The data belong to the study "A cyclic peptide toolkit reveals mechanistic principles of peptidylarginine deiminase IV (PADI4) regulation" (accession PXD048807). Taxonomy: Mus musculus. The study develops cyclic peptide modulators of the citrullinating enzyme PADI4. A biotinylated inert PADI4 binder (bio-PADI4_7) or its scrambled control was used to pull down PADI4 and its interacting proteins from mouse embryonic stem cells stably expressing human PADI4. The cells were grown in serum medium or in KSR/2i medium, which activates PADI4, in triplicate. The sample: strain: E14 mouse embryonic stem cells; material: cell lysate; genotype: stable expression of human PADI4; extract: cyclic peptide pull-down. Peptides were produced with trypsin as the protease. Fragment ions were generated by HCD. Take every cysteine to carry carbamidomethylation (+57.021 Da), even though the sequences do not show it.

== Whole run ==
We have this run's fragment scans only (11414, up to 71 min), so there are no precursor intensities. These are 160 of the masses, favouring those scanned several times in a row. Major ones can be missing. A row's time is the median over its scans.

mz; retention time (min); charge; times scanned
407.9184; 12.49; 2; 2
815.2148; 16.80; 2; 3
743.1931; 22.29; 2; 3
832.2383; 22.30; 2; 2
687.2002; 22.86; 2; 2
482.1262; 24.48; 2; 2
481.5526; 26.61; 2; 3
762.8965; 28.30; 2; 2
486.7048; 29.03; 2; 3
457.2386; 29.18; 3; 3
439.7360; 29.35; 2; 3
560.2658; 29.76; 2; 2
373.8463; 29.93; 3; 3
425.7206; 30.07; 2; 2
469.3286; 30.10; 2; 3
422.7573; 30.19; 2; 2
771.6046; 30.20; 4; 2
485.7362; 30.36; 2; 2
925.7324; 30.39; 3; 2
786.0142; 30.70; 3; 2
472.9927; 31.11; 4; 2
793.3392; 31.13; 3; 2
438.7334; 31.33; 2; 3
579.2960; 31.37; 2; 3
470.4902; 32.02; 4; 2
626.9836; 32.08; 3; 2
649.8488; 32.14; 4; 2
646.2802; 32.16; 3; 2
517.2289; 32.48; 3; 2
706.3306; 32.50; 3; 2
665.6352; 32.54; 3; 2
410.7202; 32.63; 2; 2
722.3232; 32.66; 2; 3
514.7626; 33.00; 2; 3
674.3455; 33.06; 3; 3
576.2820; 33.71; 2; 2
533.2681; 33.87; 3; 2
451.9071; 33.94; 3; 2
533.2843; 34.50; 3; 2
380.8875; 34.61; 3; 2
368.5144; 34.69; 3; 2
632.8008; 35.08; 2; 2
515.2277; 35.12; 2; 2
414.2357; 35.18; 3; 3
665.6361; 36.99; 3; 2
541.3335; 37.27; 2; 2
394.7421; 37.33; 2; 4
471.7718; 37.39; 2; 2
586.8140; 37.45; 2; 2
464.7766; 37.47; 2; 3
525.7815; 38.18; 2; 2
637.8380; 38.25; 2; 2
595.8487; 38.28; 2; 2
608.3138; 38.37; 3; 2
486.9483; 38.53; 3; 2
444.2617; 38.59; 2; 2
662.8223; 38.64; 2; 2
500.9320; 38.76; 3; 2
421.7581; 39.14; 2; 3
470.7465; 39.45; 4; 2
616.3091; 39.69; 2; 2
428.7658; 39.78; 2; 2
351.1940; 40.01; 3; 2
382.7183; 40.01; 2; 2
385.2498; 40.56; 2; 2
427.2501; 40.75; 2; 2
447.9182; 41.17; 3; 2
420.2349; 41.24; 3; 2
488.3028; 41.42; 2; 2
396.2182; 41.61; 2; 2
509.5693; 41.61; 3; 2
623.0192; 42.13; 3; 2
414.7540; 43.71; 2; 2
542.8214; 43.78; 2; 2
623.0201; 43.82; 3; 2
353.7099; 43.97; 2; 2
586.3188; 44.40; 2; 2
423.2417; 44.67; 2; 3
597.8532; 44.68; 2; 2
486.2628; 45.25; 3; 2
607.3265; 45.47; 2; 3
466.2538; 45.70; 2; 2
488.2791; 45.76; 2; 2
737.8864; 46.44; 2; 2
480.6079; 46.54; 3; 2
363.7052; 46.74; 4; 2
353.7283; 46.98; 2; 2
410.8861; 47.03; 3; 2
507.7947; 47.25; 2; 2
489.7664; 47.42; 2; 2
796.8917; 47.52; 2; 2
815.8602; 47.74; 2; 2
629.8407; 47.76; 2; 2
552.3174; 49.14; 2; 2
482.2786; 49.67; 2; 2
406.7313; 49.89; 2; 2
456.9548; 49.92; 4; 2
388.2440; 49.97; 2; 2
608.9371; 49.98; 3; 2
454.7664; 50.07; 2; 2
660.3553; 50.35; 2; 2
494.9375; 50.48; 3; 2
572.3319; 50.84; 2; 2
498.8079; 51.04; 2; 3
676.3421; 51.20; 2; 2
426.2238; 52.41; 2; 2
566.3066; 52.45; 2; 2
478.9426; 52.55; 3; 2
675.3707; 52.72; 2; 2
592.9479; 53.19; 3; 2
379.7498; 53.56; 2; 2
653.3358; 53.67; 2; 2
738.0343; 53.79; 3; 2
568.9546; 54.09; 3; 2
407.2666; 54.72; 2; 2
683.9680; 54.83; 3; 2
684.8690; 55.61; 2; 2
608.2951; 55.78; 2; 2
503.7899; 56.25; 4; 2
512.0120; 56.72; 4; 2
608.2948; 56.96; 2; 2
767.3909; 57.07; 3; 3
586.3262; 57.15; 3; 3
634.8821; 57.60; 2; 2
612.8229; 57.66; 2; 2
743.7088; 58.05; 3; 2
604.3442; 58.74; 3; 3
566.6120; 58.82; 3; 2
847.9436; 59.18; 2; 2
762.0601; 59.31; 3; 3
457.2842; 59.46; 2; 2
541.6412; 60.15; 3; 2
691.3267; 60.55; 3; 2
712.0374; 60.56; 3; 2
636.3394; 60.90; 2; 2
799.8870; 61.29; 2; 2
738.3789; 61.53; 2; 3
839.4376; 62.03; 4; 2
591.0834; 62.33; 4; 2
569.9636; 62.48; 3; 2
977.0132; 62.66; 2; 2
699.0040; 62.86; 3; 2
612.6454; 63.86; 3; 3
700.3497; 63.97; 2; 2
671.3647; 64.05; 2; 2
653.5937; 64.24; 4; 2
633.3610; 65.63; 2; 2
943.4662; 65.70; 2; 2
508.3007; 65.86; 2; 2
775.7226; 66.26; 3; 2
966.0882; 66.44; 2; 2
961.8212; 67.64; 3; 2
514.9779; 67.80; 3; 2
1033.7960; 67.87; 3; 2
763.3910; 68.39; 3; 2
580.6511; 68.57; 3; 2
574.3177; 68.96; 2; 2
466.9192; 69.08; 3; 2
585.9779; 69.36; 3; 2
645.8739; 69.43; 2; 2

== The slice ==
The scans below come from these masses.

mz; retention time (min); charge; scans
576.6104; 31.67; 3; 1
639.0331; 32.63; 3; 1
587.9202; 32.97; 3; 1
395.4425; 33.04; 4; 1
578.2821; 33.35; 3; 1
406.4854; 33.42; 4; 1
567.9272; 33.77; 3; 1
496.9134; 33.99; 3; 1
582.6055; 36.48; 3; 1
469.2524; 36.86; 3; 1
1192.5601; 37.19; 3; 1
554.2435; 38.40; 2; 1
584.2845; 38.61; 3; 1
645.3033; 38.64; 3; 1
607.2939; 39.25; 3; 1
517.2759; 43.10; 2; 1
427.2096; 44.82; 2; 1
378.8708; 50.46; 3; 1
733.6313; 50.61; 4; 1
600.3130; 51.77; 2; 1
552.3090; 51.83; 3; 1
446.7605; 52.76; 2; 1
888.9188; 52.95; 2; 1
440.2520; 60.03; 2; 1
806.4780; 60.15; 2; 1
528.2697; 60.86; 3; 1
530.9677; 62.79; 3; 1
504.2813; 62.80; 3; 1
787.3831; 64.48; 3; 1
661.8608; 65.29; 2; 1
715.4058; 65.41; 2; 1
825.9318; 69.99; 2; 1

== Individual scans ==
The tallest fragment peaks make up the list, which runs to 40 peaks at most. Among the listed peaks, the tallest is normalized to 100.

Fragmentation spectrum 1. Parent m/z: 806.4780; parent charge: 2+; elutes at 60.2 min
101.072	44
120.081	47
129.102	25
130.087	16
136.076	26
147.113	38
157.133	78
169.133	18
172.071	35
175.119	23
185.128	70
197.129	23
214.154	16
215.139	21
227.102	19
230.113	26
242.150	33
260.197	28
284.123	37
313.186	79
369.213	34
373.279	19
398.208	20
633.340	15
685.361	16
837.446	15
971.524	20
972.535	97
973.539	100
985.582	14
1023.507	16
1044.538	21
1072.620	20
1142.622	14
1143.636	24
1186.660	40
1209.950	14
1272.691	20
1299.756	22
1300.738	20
First choice: AIQLNSNSVQALLLK
Estimated probability: 0.99
Close rivals: -
Fragment assignments: [(313.186, "b3"), (157.133, "a2"), (185.128, "b2"), (101.072, "imm(Q)"), (1186.660, "y11"), (147.113, "y1"), (260.197, "y2"), (129.102, "y1-H2O"), (1299.756, "y12"), (1072.620, "y10"), (373.279, "y3"), (130.087, "y1-NH3")]

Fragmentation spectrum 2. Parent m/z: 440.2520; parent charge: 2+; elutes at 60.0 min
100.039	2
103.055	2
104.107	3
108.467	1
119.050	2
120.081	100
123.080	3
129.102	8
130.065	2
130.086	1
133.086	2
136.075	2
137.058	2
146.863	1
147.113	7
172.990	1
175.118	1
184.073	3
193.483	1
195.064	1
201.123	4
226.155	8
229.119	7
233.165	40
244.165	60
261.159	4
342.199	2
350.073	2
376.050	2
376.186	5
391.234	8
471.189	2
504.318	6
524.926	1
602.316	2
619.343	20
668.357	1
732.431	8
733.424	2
First choice: FLDLFPK
Estimated probability: 0.99
Close rivals: -
Fragment assignments: [(120.081, "imm(F)"), (244.165, "y2"), (233.165, "a2"), (619.343, "y5"), (391.234, "y3"), (226.155, "y2-H2O"), (129.102, "y1-H2O"), (732.431, "y6"), (147.113, "y1"), (229.119, "internal LD"), (504.318, "y4"), (376.186, "b3"), (261.159, "b2"), (201.123, "internal LD-CO"), (602.316, "y5-NH3"), (342.199, "internal LDL"), (130.086, "y1-NH3")]

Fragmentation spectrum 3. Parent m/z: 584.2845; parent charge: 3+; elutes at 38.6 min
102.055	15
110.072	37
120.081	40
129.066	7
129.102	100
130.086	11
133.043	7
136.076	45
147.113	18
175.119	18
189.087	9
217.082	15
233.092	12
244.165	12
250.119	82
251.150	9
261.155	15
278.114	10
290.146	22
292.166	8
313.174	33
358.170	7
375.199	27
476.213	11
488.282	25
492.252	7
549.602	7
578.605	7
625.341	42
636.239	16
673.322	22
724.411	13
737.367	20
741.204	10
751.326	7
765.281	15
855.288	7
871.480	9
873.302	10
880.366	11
First choice: NYKSEEEFVHINNK
Estimated probability: 0.99
Close rivals: -
Fragment assignments: [(129.102, "y1-H2O"), (250.119, "a2"), (136.076, "imm(Y)"), (625.341, "y5"), (120.081, "imm(F)"), (110.072, "imm(H)"), (313.174, "y5++"), (375.199, "y3"), (488.282, "y4"), (673.322, "y11++"), (737.367, "y12++"), (147.113, "y1"), (217.082, "internal SE"), (102.055, "imm(E)"), (261.155, "y2"), (724.411, "y6"), (130.086, "y1-NH3"), (880.366, "b7"), (476.213, "b4-NH3"), (278.114, "b2"), (871.480, "y7"), (251.150, "internal HI"), (189.087, "internal SE-CO"), (292.166, "internal YK"), (358.170, "y3-NH3"), (751.326, "b6"), (578.605, "precursor-NH3+++"), (492.252, "y8-NH3++")]

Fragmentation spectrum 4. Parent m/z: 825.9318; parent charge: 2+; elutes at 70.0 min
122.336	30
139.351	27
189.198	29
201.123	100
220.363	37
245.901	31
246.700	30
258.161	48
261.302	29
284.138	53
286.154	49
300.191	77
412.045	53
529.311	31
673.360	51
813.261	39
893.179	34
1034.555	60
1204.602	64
First choice: SLVFPWFTPGSSGLR
Estimated probability: 0.90
Close rivals: -
Fragment assignments: [(201.123, "b2"), (300.191, "b3"), (1204.602, "y11"), (673.360, "y7")]

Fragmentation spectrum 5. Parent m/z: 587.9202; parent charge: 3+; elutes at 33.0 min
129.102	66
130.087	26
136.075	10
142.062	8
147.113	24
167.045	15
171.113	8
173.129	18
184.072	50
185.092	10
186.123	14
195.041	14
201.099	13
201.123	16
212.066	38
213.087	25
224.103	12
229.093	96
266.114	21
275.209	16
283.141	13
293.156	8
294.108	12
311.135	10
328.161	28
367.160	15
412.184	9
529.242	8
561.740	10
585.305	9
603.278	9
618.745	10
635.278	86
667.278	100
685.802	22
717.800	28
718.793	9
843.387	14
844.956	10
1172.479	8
First choice: NNVTPDMM[Oxidation]EEM[Oxidation]YKK
Estimated probability: 0.50
Close rivals: NNVTPDM[Oxidation]MEEM[Oxidation]YKK, probability 0.45
These differ only in where the modification sits.
Fragment assignments (first sequence): [(667.278, "y10++"), (229.093, "b2"), (635.278, "y10-CH4SO++"), (129.102, "y1-H2O"), (212.066, "b2-NH3"), (328.161, "b3"), (717.800, "y11++"), (130.087, "y1-NH3"), (213.087, "internal PD"), (147.113, "y1"), (685.802, "y11-CH4SO++"), (173.129, "internal VT-CO"), (275.209, "y2"), (201.123, "internal VT"), (843.387, "y6"), (201.099, "a2"), (618.745, "y9++"), (185.092, "internal PD-CO"), (311.135, "b3-NH3"), (136.075, "imm(Y)"), (585.305, "y4"), (412.184, "b4-NH3"), (293.156, "y4++")]

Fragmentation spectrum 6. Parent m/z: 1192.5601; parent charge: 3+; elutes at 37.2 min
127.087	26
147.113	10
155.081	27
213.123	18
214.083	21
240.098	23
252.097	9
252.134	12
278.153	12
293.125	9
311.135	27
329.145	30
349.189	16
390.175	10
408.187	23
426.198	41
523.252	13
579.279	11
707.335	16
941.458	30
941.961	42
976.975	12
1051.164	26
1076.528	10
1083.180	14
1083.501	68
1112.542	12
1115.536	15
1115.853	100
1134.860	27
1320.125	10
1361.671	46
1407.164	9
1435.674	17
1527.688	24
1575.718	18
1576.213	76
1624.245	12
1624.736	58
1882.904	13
First choice: SSGPPPPSGSSGSEAAAGAAAPASQHPATGTGAVQTEAMK
Estimated probability: 0.90
Close rivals: -
Fragment assignments: [(1361.671, "y14"), (941.961, "y19++ isotope"), (426.198, "b5"), (941.458, "y19++"), (329.145, "b4"), (311.135, "b4-H2O"), (408.187, "b5-H2O"), (214.083, "b3-H2O"), (707.335, "b8"), (349.189, "y3"), (1115.536, "y37+++"), (523.252, "b6"), (252.134, "internal GPP"), (976.975, "y20++"), (278.153, "y2"), (579.279, "y5"), (1076.528, "y23++"), (147.113, "y1")]

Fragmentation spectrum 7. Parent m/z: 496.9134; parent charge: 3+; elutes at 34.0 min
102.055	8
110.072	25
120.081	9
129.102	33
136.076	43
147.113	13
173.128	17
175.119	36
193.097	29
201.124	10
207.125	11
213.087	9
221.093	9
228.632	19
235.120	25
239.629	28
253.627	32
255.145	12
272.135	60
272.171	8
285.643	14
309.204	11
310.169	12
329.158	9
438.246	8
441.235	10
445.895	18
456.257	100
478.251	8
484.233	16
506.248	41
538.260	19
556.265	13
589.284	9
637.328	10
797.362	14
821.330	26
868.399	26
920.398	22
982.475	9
First choice: KAQM[Oxidation]CADVLPSPR
Estimated probability: 0.90
Close rivals: -
Fragment assignments: [(456.257, "y4"), (175.119, "y1"), (821.330, "b7"), (920.398, "b8"), (228.632, "y4++"), (255.145, "y2-NH3"), (272.171, "y2"), (438.246, "y4-H2O")]

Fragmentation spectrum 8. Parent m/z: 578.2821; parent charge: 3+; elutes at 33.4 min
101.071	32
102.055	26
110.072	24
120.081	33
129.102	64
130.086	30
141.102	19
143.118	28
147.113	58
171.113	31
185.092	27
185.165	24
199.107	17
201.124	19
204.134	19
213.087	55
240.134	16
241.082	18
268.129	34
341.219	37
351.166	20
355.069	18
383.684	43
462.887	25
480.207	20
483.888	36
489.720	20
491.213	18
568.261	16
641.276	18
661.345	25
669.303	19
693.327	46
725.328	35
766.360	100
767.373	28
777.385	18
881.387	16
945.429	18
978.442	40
First choice: GLIPAGTQHSM[Dioxidation]MATTGK
Estimated probability: 0.20
Close rivals: GLIPAGTQHSMM[Dioxidation]ATTGK, probability 0.15; other, probability 0.65
These differ only in where the modification sits.
Fragment assignments (first sequence): [(129.102, "y1-H2O"), (147.113, "y1"), (483.888, "y14+++"), (725.328, "y14++"), (101.071, "imm(Q)"), (171.113, "b2"), (130.086, "y1-NH3"), (143.118, "a2"), (110.072, "imm(H)"), (204.134, "y2"), (641.276, "y12++")]

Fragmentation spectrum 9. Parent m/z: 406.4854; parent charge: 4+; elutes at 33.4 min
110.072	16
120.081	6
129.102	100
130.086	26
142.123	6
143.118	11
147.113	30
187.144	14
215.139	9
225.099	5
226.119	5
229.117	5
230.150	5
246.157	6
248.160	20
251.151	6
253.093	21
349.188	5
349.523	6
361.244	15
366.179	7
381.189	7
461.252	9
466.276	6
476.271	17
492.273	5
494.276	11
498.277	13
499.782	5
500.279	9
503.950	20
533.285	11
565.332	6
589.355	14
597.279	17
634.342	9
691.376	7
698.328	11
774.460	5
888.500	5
First choice: IKDHLQNGKLDLTK
Estimated probability: 0.99
Close rivals: -
Fragment assignments: [(129.102, "y1-H2O"), (147.113, "y1"), (130.086, "y1-NH3"), (253.093, "internal DH"), (248.160, "y2"), (503.950, "y13+++"), (476.271, "y4"), (110.072, "imm(H)"), (361.244, "y3"), (589.355, "y5"), (187.144, "internal LT-CO"), (494.276, "b4"), (461.252, "y12+++"), (215.139, "internal LT"), (500.279, "y9-NH3++"), (366.179, "internal DHL"), (691.376, "y12++"), (381.189, "internal KDH"), (251.151, "internal HL"), (565.332, "y10++"), (466.276, "a4"), (499.782, "y9-H2O++"), (230.150, "y2-H2O"), (225.099, "internal DH-CO"), (229.117, "internal LD")]

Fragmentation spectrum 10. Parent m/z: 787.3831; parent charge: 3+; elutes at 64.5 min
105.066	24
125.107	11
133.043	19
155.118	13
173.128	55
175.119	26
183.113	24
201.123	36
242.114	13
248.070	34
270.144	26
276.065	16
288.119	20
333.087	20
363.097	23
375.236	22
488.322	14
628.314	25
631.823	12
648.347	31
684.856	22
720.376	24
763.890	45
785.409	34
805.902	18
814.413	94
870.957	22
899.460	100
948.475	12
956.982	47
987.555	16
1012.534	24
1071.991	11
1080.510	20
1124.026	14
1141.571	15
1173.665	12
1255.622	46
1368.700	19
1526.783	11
First choice: LSSCDGLTSAINELNHCLSLR
Estimated probability: 0.99
Close rivals: -
Fragment assignments: [(899.460, "y7"), (814.413, "y14++"), (173.128, "a2"), (956.982, "y17++"), (1255.622, "y10"), (763.890, "y13++"), (201.123, "b2"), (785.409, "y6"), (248.070, "internal SC"), (648.347, "y5"), (270.144, "b3-H2O"), (175.119, "y1"), (628.314, "y10++"), (183.113, "b2-H2O"), (1012.534, "y8"), (720.376, "y12++"), (363.097, "internal SCD"), (684.856, "y11++"), (375.236, "y3"), (870.957, "y15++"), (1080.510, "y19++"), (333.087, "internal CDG"), (1368.700, "y11"), (133.043, "imm(C(cam))"), (805.902, "y14-NH3++"), (276.065, "internal CD"), (1141.571, "y9"), (1124.026, "y20++"), (488.322, "y4"), (948.475, "y17-NH3++"), (1526.783, "y13"), (1071.991, "y19-NH3++")]

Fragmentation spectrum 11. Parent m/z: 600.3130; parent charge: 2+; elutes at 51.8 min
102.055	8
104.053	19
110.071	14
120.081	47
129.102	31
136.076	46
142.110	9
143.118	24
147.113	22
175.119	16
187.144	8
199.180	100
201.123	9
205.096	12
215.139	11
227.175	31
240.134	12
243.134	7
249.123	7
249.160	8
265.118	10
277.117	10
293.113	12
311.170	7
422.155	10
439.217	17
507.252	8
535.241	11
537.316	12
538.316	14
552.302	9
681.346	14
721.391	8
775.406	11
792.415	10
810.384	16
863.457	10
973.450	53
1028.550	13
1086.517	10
First choice: LLYEELYEK
Estimated probability: 0.99
Close rivals: -
Fragment assignments: [(199.180, "a2"), (973.450, "y7"), (136.076, "imm(Y)"), (227.175, "b2"), (129.102, "y1-H2O"), (147.113, "y1"), (439.217, "y3"), (810.384, "y6"), (681.346, "y5"), (293.113, "internal YE"), (215.139, "internal EL-CO"), (535.241, "internal LYEE"), (265.118, "internal YE-CO"), (422.155, "internal YEE"), (552.302, "y4"), (102.055, "imm(E)"), (243.134, "internal EL")]

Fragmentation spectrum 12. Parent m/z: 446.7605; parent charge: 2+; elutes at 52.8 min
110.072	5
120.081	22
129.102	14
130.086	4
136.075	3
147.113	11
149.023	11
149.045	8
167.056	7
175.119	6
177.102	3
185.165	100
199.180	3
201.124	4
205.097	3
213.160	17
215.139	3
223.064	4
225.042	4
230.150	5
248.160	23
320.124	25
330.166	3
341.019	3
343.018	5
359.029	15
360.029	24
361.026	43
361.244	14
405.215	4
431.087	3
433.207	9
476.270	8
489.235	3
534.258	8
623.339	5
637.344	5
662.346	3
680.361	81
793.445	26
First choice: VLGFDLTK
Estimated probability: 0.99
Close rivals: -
Fragment assignments: [(185.165, "a2"), (680.361, "y6"), (793.445, "y7"), (320.124, "internal GFD"), (248.160, "y2"), (120.081, "imm(F)"), (213.160, "b2"), (361.244, "y3"), (129.102, "y1-H2O"), (147.113, "y1"), (433.207, "internal LGFD"), (476.270, "y4"), (230.150, "y2-H2O"), (623.339, "y5"), (130.086, "y1-NH3"), (205.097, "internal GF"), (177.102, "internal GF-CO"), (215.139, "internal LT"), (330.166, "internal DLT"), (662.346, "y6-H2O")]

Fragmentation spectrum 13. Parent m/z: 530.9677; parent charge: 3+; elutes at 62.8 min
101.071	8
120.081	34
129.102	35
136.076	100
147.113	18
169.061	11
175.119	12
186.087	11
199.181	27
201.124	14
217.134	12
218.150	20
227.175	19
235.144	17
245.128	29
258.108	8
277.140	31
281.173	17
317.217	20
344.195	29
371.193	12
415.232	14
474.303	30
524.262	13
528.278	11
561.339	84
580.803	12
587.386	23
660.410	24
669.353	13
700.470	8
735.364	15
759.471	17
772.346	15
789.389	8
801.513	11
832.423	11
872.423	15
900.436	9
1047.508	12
First choice: GQQELLYVVPFVAK
Estimated probability: 0.99
Close rivals: -
Fragment assignments: [(136.076, "imm(Y)"), (561.339, "y5"), (129.102, "y1-H2O"), (120.081, "imm(F)"), (245.128, "internal PF"), (344.195, "internal VPF"), (199.181, "internal LL-CO"), (660.410, "y6"), (317.217, "y3"), (218.150, "y2"), (227.175, "internal LL"), (147.113, "y1"), (281.173, "y5++"), (759.471, "y7"), (201.124, "y2-NH3"), (415.232, "internal PFVA"), (669.353, "b6"), (371.193, "internal QEL"), (217.134, "internal PF-CO"), (169.061, "b2-NH3"), (186.087, "b2"), (832.423, "b7"), (258.108, "internal QE"), (101.071, "imm(Q)")]
Another precursor seems to contribute: YKDTNLLILFKEDYFAK [z=4] - y4 528.278, b6 735.364, y6 772.346, y8 1047.508

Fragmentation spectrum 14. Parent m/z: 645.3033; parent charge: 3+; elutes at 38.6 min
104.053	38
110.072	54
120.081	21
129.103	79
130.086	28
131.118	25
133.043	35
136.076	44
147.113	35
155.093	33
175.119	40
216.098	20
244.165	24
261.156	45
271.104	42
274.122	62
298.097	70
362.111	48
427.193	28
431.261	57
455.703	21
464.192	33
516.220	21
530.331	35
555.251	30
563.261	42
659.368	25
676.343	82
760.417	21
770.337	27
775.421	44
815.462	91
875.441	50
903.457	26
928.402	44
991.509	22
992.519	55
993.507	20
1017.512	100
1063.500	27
First choice: DRPDATNTGMDTEVGLNK
Estimated probability: 0.99
Close rivals: -
Fragment assignments: [(129.103, "y1-H2O"), (431.261, "y4"), (875.441, "y8"), (261.156, "y2"), (928.402, "b9"), (104.053, "imm(M)"), (530.331, "y5"), (147.113, "y1"), (555.251, "b5"), (130.086, "y1-NH3"), (427.193, "b8-H2O++"), (1063.500, "y10"), (770.337, "b7"), (659.368, "y6"), (455.703, "b9-H2O++"), (760.417, "y7")]

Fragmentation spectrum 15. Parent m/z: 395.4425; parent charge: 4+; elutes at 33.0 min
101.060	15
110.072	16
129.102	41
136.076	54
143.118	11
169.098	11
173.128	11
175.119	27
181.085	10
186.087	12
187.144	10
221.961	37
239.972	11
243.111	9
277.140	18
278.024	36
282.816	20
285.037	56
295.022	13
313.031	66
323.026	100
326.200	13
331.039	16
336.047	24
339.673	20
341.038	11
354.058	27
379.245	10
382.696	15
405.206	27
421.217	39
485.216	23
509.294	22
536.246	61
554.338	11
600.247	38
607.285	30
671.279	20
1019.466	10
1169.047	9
First choice: KHIMGQNVADYM[Oxidation]R
Estimated probability: 0.99
Close rivals: -
Fragment assignments: [(536.246, "y4-CH4SO"), (136.076, "imm(Y)"), (421.217, "y3-CH4SO"), (600.247, "y4"), (607.285, "y5-CH4SO"), (405.206, "b7++"), (175.119, "y1"), (485.216, "y3"), (339.673, "b6-NH3++"), (671.279, "y5"), (110.072, "imm(H)"), (379.245, "b3"), (243.111, "y3++")]

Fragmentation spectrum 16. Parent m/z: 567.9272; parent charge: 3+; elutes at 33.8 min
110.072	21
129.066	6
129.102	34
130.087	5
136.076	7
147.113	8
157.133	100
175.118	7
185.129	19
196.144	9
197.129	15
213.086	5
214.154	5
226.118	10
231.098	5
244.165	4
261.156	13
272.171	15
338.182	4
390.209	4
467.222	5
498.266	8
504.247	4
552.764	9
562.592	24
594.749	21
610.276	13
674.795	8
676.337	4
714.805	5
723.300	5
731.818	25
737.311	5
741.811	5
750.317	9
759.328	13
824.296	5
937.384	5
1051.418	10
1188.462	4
First choice: AIETVHNLCCNENK
Estimated probability: 0.99
Close rivals: -
Fragment assignments: [(157.133, "a2"), (129.102, "y1-H2O"), (110.072, "imm(H)"), (594.749, "y9++"), (185.129, "b2"), (759.328, "y12++"), (261.156, "y2"), (1051.418, "y8"), (750.317, "y12-H2O++"), (147.113, "y1"), (467.222, "internal ETVH"), (130.087, "y1-NH3"), (213.086, "internal ET-H2O"), (937.384, "y7"), (231.098, "internal ET"), (824.296, "y6"), (338.182, "internal TVH"), (504.247, "y4")]

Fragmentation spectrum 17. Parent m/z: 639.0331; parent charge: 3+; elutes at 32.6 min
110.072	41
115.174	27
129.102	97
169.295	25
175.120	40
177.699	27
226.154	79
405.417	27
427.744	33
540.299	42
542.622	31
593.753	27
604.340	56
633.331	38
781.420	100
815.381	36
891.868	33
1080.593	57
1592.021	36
First choice: KPKPGSLQPQHLQSTIR
Estimated probability: 0.90
Close rivals: -
Fragment assignments: [(781.420, "y14++"), (226.154, "b2"), (604.340, "y5"), (540.299, "y9++"), (110.072, "imm(H)"), (175.120, "y1"), (427.744, "y7++")]

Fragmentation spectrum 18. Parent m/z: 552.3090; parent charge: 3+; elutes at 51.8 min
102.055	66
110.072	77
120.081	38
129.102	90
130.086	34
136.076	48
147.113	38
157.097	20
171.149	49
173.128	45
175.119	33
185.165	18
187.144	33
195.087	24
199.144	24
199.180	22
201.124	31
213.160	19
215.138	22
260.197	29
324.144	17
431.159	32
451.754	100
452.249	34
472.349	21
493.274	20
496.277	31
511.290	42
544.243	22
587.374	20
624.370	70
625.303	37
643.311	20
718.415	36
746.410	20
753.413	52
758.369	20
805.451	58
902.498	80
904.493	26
First choice: KPPTSLEPSMDIVLK
Estimated probability: 0.99
Close rivals: -
Fragment assignments: [(451.754, "y8++"), (129.102, "y1-H2O"), (902.498, "y8"), (624.370, "b6"), (102.055, "imm(E)"), (805.451, "y7"), (753.413, "b7"), (511.290, "b5"), (147.113, "y1"), (718.415, "y6"), (130.086, "y1-NH3"), (431.159, "internal PSMD"), (496.277, "internal PPTSL"), (260.197, "y2"), (544.243, "internal PSMDI"), (472.349, "y4"), (493.274, "b5-H2O"), (643.311, "internal PSMDIV"), (587.374, "y5")]

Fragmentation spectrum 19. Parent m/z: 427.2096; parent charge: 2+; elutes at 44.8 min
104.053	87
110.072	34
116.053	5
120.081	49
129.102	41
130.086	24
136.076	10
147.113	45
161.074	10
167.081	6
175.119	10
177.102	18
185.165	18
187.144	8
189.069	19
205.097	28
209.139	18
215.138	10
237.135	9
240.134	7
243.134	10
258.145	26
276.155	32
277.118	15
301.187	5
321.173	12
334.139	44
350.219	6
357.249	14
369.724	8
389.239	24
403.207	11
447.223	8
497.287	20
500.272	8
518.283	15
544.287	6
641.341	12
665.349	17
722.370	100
First choice: MGFEIEK
Estimated probability: 0.99
Close rivals: -
Fragment assignments: [(722.370, "y6"), (104.053, "imm(M)"), (120.081, "imm(F)"), (147.113, "y1"), (334.139, "internal GFE"), (129.102, "y1-H2O"), (276.155, "y2"), (205.097, "internal GF"), (258.145, "y2-H2O"), (389.239, "y3"), (130.086, "y1-NH3"), (189.069, "b2"), (177.102, "internal GF-CO"), (665.349, "y5"), (277.118, "internal FE"), (518.283, "y4"), (161.074, "a2"), (215.138, "internal EI-CO"), (243.134, "internal EI"), (447.223, "internal GFEI"), (500.272, "y4-H2O")]

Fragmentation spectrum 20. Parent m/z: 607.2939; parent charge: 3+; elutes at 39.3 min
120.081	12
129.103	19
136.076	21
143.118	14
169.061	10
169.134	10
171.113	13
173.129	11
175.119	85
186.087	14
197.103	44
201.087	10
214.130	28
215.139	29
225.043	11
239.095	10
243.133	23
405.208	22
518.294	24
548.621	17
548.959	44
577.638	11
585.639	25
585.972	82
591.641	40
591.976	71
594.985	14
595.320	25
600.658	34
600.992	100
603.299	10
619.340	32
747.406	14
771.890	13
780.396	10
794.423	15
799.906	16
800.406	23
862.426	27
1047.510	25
First choice: LEESNSIGQDQTLTER
Estimated probability: 0.99
Close rivals: -
Fragment assignments: [(175.119, "y1"), (619.340, "y5"), (215.139, "a2"), (862.426, "y7"), (1047.510, "y9"), (518.294, "y4"), (243.133, "b2"), (405.208, "y3"), (747.406, "y6")]

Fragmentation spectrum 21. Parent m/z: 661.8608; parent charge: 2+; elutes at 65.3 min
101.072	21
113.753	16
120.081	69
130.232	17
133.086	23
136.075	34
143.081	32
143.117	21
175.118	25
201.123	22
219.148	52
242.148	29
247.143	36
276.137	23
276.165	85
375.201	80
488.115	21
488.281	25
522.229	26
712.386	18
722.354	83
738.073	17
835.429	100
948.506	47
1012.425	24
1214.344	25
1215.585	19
First choice: VFQLISLMDTR
Estimated probability: 0.99
Close rivals: -
Fragment assignments: [(835.429, "y7"), (276.165, "y2"), (722.354, "y6"), (375.201, "b3"), (120.081, "imm(F)"), (219.148, "a2"), (948.506, "y8"), (247.143, "b2"), (242.148, "internal QL"), (522.229, "y4"), (488.281, "b4"), (175.118, "y1"), (201.123, "internal IS"), (101.072, "imm(Q)")]

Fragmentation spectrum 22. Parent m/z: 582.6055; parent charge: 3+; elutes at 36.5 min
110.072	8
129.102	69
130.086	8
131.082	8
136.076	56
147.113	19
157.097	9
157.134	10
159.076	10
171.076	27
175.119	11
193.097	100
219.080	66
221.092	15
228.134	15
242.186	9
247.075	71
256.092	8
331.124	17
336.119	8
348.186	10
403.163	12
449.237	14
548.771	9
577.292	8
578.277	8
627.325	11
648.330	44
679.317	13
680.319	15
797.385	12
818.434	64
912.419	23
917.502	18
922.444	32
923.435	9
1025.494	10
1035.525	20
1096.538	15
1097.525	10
First choice: GYDSAGVAIDGNNHEVK
Estimated probability: 0.90
Close rivals: -
Fragment assignments: [(193.097, "a2"), (129.102, "y1-H2O"), (136.076, "imm(Y)"), (912.419, "y8"), (147.113, "y1"), (331.124, "internal DSAG"), (1096.538, "y10"), (228.134, "internal AGV"), (221.092, "b2"), (797.385, "y7"), (1025.494, "y9"), (548.771, "y10++"), (336.119, "b3"), (130.086, "y1-NH3"), (110.072, "imm(H)")]
Another precursor seems to contribute: DMVGIAQTGSGK [z=2] - b2 247.075, y4 348.186, b4 403.163, y5 449.237, y6 577.292, y7 648.330, y9 818.434, y10 917.502

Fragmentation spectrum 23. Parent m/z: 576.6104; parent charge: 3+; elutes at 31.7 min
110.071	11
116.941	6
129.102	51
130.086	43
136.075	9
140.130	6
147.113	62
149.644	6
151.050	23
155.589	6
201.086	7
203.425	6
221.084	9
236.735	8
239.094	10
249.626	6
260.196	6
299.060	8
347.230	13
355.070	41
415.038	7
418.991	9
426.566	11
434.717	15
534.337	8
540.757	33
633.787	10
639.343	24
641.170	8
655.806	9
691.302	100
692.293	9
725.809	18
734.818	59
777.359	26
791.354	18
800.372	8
First choice: [Acetyl]-ASERPREPDGEDSIK
Estimated probability: 0.99
Close rivals: -
Fragment assignments: [(691.302, "b12++"), (147.113, "y1"), (734.818, "b13++"), (129.102, "y1-H2O"), (130.086, "y1-NH3"), (540.757, "b9++"), (725.809, "b13-H2O++"), (791.354, "b14++"), (434.717, "b7++"), (347.230, "y3"), (633.787, "b11++"), (201.086, "b2"), (260.196, "y2")]

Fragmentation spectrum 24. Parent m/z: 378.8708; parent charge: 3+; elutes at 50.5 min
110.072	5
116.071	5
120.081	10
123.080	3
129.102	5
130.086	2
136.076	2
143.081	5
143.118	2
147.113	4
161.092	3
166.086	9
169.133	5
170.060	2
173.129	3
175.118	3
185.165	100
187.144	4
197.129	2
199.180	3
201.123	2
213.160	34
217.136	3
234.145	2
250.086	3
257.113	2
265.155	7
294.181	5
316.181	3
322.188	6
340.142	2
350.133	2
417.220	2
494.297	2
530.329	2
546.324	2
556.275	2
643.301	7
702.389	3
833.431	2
First choice: STIMAHLFSK
Estimated probability: 0.90
Close rivals: -
Fragment assignments: [(120.081, "imm(F)"), (129.102, "y1-H2O"), (110.072, "imm(H)"), (147.113, "y1"), (316.181, "y5++"), (702.389, "y6"), (161.092, "a2"), (130.086, "y1-NH3"), (234.145, "y2"), (417.220, "y7++"), (494.297, "y4"), (833.431, "y7")]

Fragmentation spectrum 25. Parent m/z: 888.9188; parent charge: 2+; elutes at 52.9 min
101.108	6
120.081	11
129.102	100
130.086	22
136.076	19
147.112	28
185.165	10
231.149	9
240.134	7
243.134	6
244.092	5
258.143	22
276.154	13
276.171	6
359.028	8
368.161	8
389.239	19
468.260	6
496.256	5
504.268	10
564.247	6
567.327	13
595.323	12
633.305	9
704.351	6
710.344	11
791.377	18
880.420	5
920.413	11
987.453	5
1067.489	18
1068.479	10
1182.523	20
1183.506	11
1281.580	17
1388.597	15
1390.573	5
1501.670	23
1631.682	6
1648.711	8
First choice: KFGYVDFESAEDLEK
Estimated probability: 0.99
Close rivals: -
Fragment assignments: [(129.102, "y1-H2O"), (147.112, "y1"), (1501.670, "b13"), (130.086, "y1-NH3"), (258.143, "y2-H2O"), (1182.523, "y10"), (389.239, "y3"), (136.076, "imm(Y)"), (1067.489, "y9"), (791.377, "y7"), (1281.580, "y11"), (1388.597, "b12"), (567.327, "a5"), (276.154, "y2"), (595.323, "b5"), (920.413, "y8"), (710.344, "b6"), (120.081, "imm(F)"), (504.268, "y4"), (633.305, "y5"), (1648.711, "y14"), (368.161, "internal FGY"), (704.351, "y6"), (468.260, "a4"), (276.171, "b2"), (243.134, "internal LE"), (101.108, "a1"), (1631.682, "y14-NH3"), (564.247, "b10-NH3++"), (496.256, "b4"), (880.420, "precursor-NH3++")]

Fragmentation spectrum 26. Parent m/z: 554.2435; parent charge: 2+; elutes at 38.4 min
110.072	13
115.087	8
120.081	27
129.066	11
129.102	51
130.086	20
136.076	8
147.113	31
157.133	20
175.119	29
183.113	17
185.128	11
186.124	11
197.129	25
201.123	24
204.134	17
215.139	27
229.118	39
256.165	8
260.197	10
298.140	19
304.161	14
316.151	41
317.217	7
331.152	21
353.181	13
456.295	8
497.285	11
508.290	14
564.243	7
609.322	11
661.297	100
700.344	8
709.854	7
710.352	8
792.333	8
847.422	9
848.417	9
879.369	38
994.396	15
First choice: LDSMPMEER
Estimated probability: 0.99
Close rivals: -
Fragment assignments: [(661.297, "y5"), (316.151, "b3"), (229.118, "b2"), (879.369, "y7"), (175.119, "y1"), (201.123, "a2"), (331.152, "y5++"), (298.140, "b3-H2O"), (994.396, "y8"), (304.161, "y2"), (792.333, "y6"), (564.243, "y4")]

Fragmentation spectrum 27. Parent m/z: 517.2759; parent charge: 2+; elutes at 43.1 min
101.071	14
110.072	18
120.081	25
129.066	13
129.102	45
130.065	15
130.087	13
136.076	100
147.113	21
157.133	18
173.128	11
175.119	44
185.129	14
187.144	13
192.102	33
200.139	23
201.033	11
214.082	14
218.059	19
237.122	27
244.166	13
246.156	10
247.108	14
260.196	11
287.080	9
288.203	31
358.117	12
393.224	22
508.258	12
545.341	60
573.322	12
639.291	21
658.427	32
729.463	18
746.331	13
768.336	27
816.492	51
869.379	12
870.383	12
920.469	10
First choice: GCSAIGTVLR
Estimated probability: 0.99
Close rivals: -
Fragment assignments: [(545.341, "y5"), (816.492, "y8"), (175.119, "y1"), (658.427, "y6"), (288.203, "y2"), (218.059, "b2"), (729.463, "y7"), (358.117, "b4-H2O"), (287.080, "b3-H2O")]

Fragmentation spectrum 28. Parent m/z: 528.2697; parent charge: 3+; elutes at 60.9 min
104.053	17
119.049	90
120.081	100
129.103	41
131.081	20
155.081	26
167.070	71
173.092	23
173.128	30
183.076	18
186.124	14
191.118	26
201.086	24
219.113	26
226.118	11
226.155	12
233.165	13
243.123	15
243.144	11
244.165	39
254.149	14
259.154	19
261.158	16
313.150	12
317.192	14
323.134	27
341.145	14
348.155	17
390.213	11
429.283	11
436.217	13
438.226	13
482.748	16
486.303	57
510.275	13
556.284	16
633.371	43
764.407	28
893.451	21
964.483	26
First choice: EAASLFAEMFGGKPK
Estimated probability: 0.99
Close rivals: -
Fragment assignments: [(120.081, "imm(F)"), (486.303, "y5"), (633.371, "y6"), (129.103, "y1-H2O"), (244.165, "y2"), (764.407, "y7"), (964.483, "y9"), (191.118, "internal FA-CO"), (219.113, "internal FA"), (201.086, "b2"), (173.092, "a2"), (893.451, "y8"), (183.076, "b2-H2O"), (348.155, "internal FAE"), (104.053, "imm(M)"), (556.284, "y10++"), (482.748, "y9++"), (261.158, "internal LF"), (186.124, "internal GK"), (341.145, "b4-H2O"), (317.192, "y6++"), (438.226, "y8-H2O++"), (233.165, "internal LF-CO"), (226.155, "y2-H2O"), (429.283, "y4"), (243.144, "internal GGK"), (390.213, "internal FGGK")]

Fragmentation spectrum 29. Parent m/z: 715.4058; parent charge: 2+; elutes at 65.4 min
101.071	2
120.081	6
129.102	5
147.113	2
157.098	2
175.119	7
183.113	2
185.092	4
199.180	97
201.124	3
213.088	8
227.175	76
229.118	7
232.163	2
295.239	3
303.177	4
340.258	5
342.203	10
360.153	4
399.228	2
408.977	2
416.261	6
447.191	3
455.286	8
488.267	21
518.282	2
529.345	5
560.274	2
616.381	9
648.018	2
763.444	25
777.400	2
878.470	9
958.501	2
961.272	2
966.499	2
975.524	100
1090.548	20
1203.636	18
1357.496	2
First choice: LLLDPDFSLLQR
Estimated probability: 0.99
Close rivals: -
Fragment assignments: [(975.524, "y8"), (199.180, "a2"), (227.175, "b2"), (763.444, "y6"), (488.267, "y8++"), (1090.548, "y9"), (1203.636, "y10"), (342.203, "internal LLD"), (616.381, "y5"), (878.470, "y7"), (213.088, "internal DP"), (455.286, "b4"), (175.119, "y1"), (229.118, "internal LD"), (416.261, "y3"), (120.081, "imm(F)"), (340.258, "b3"), (529.345, "y4"), (303.177, "y2"), (185.092, "internal DP-CO"), (360.153, "internal PDF"), (201.124, "internal SL"), (958.501, "y8-NH3"), (183.113, "internal SL-H2O"), (560.274, "internal PDFSL"), (101.071, "imm(Q)")]

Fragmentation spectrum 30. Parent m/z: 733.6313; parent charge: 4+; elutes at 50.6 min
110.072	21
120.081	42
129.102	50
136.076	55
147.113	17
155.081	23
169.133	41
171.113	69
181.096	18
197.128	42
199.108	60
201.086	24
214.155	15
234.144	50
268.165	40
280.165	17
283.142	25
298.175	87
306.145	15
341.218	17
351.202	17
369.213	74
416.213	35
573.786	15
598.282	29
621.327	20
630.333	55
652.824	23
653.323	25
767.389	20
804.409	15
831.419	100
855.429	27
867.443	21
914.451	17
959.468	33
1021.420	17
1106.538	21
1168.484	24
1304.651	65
First choice: TPVAPGPPSHFSPNKLPTFGAPGQSLDSK
Estimated probability: 0.90
Close rivals: -
Fragment assignments: [(831.419, "y8"), (298.175, "b3"), (369.213, "b4"), (171.113, "a2"), (1304.651, "y13"), (199.108, "b2"), (129.102, "y1-H2O"), (234.144, "y2"), (120.081, "imm(F)"), (197.128, "internal PV"), (169.133, "internal PV-CO"), (268.165, "internal PVA"), (416.213, "y8++"), (959.468, "y10"), (598.282, "internal PGQSLD"), (283.142, "internal PGQ"), (653.323, "y13++ isotope"), (652.824, "y13++"), (155.081, "internal PG"), (1106.538, "y11"), (110.072, "imm(H)"), (181.096, "b2-H2O"), (280.165, "b3-H2O"), (147.113, "y1"), (351.202, "b4-H2O"), (341.218, "a4"), (306.145, "internal TFG")]

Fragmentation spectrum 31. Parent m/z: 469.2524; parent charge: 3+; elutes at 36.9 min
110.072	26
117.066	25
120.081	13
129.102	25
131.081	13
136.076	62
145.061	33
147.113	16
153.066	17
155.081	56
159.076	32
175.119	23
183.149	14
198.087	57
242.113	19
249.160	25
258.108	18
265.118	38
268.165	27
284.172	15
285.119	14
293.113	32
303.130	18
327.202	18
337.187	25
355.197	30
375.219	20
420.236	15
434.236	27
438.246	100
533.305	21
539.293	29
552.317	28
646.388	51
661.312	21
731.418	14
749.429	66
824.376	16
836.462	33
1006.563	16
First choice: GSASPGLSPLTPGHK
Estimated probability: 0.99
Close rivals: -
Fragment assignments: [(438.246, "y4"), (749.429, "y7"), (198.087, "b3-H2O"), (155.081, "internal PG"), (836.462, "y8"), (145.061, "b2"), (159.076, "internal SA"), (355.197, "internal SPGL"), (539.293, "y5"), (552.317, "y11++"), (268.165, "internal PGL"), (110.072, "imm(H)"), (129.102, "y1-H2O"), (117.066, "a2"), (375.219, "y7++"), (242.113, "internal SPG"), (303.130, "b4"), (147.113, "y1"), (1006.563, "y10"), (284.172, "y2"), (420.236, "y4-H2O"), (285.119, "b4-H2O"), (731.418, "y7-H2O"), (131.081, "internal SA-CO")]

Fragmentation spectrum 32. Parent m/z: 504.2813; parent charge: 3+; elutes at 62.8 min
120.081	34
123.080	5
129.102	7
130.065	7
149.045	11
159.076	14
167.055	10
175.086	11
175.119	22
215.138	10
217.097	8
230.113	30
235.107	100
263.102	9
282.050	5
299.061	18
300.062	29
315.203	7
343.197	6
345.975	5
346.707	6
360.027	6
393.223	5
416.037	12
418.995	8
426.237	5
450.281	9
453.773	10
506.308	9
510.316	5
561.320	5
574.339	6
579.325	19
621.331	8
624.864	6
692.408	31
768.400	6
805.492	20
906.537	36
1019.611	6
First choice: DFTGAITLLEFKR
Estimated probability: 0.99
Close rivals: -
Fragment assignments: [(235.107, "a2"), (906.537, "y7"), (120.081, "imm(F)"), (692.408, "y5"), (230.113, "internal TGA"), (175.119, "y1"), (805.492, "y6"), (579.325, "y4"), (159.076, "internal TG"), (215.138, "internal IT"), (453.773, "y7++"), (263.102, "b2"), (450.281, "y3"), (624.864, "y11++"), (346.707, "y5++"), (574.339, "y10++"), (343.197, "internal TGAI"), (510.316, "y8++")]

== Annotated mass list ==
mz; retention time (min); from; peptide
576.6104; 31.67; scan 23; [Acetyl]-ASERPREPDGEDSIK
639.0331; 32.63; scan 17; KPKPGSLQPQHLQSTIR
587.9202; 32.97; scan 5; NNVTPDMM[Oxidation]EEM[Oxidation]YKK (site uncertain)
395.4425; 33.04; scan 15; KHIMGQNVADYM[Oxidation]R
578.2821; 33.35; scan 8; GLIPAGTQHSM[Dioxidation]MATTGK (only a guess)
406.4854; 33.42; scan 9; IKDHLQNGKLDLTK
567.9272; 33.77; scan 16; AIETVHNLCCNENK
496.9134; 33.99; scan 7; KAQM[Oxidation]CADVLPSPR
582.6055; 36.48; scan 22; GYDSAGVAIDGNNHEVK
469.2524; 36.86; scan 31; GSASPGLSPLTPGHK
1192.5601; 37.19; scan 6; SSGPPPPSGSSGSEAAAGAAAPASQHPATGTGAVQTEAMK
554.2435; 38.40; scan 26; LDSMPMEER
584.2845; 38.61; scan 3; NYKSEEEFVHINNK
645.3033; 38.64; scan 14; DRPDATNTGMDTEVGLNK
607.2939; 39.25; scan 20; LEESNSIGQDQTLTER
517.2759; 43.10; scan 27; GCSAIGTVLR
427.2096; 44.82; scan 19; MGFEIEK
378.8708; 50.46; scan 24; STIMAHLFSK
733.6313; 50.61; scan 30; TPVAPGPPSHFSPNKLPTFGAPGQSLDSK
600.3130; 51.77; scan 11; LLYEELYEK
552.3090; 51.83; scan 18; KPPTSLEPSMDIVLK
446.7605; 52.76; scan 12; VLGFDLTK
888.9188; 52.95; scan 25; KFGYVDFESAEDLEK
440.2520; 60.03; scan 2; FLDLFPK
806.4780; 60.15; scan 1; AIQLNSNSVQALLLK
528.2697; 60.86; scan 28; EAASLFAEMFGGKPK
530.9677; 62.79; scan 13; GQQELLYVVPFVAK
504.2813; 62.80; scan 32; DFTGAITLLEFKR
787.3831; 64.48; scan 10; LSSCDGLTSAINELNHCLSLR
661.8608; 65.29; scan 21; VFQLISLMDTR
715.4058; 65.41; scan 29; LLLDPDFSLLQR
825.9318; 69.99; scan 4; SLVFPWFTPGSSGLR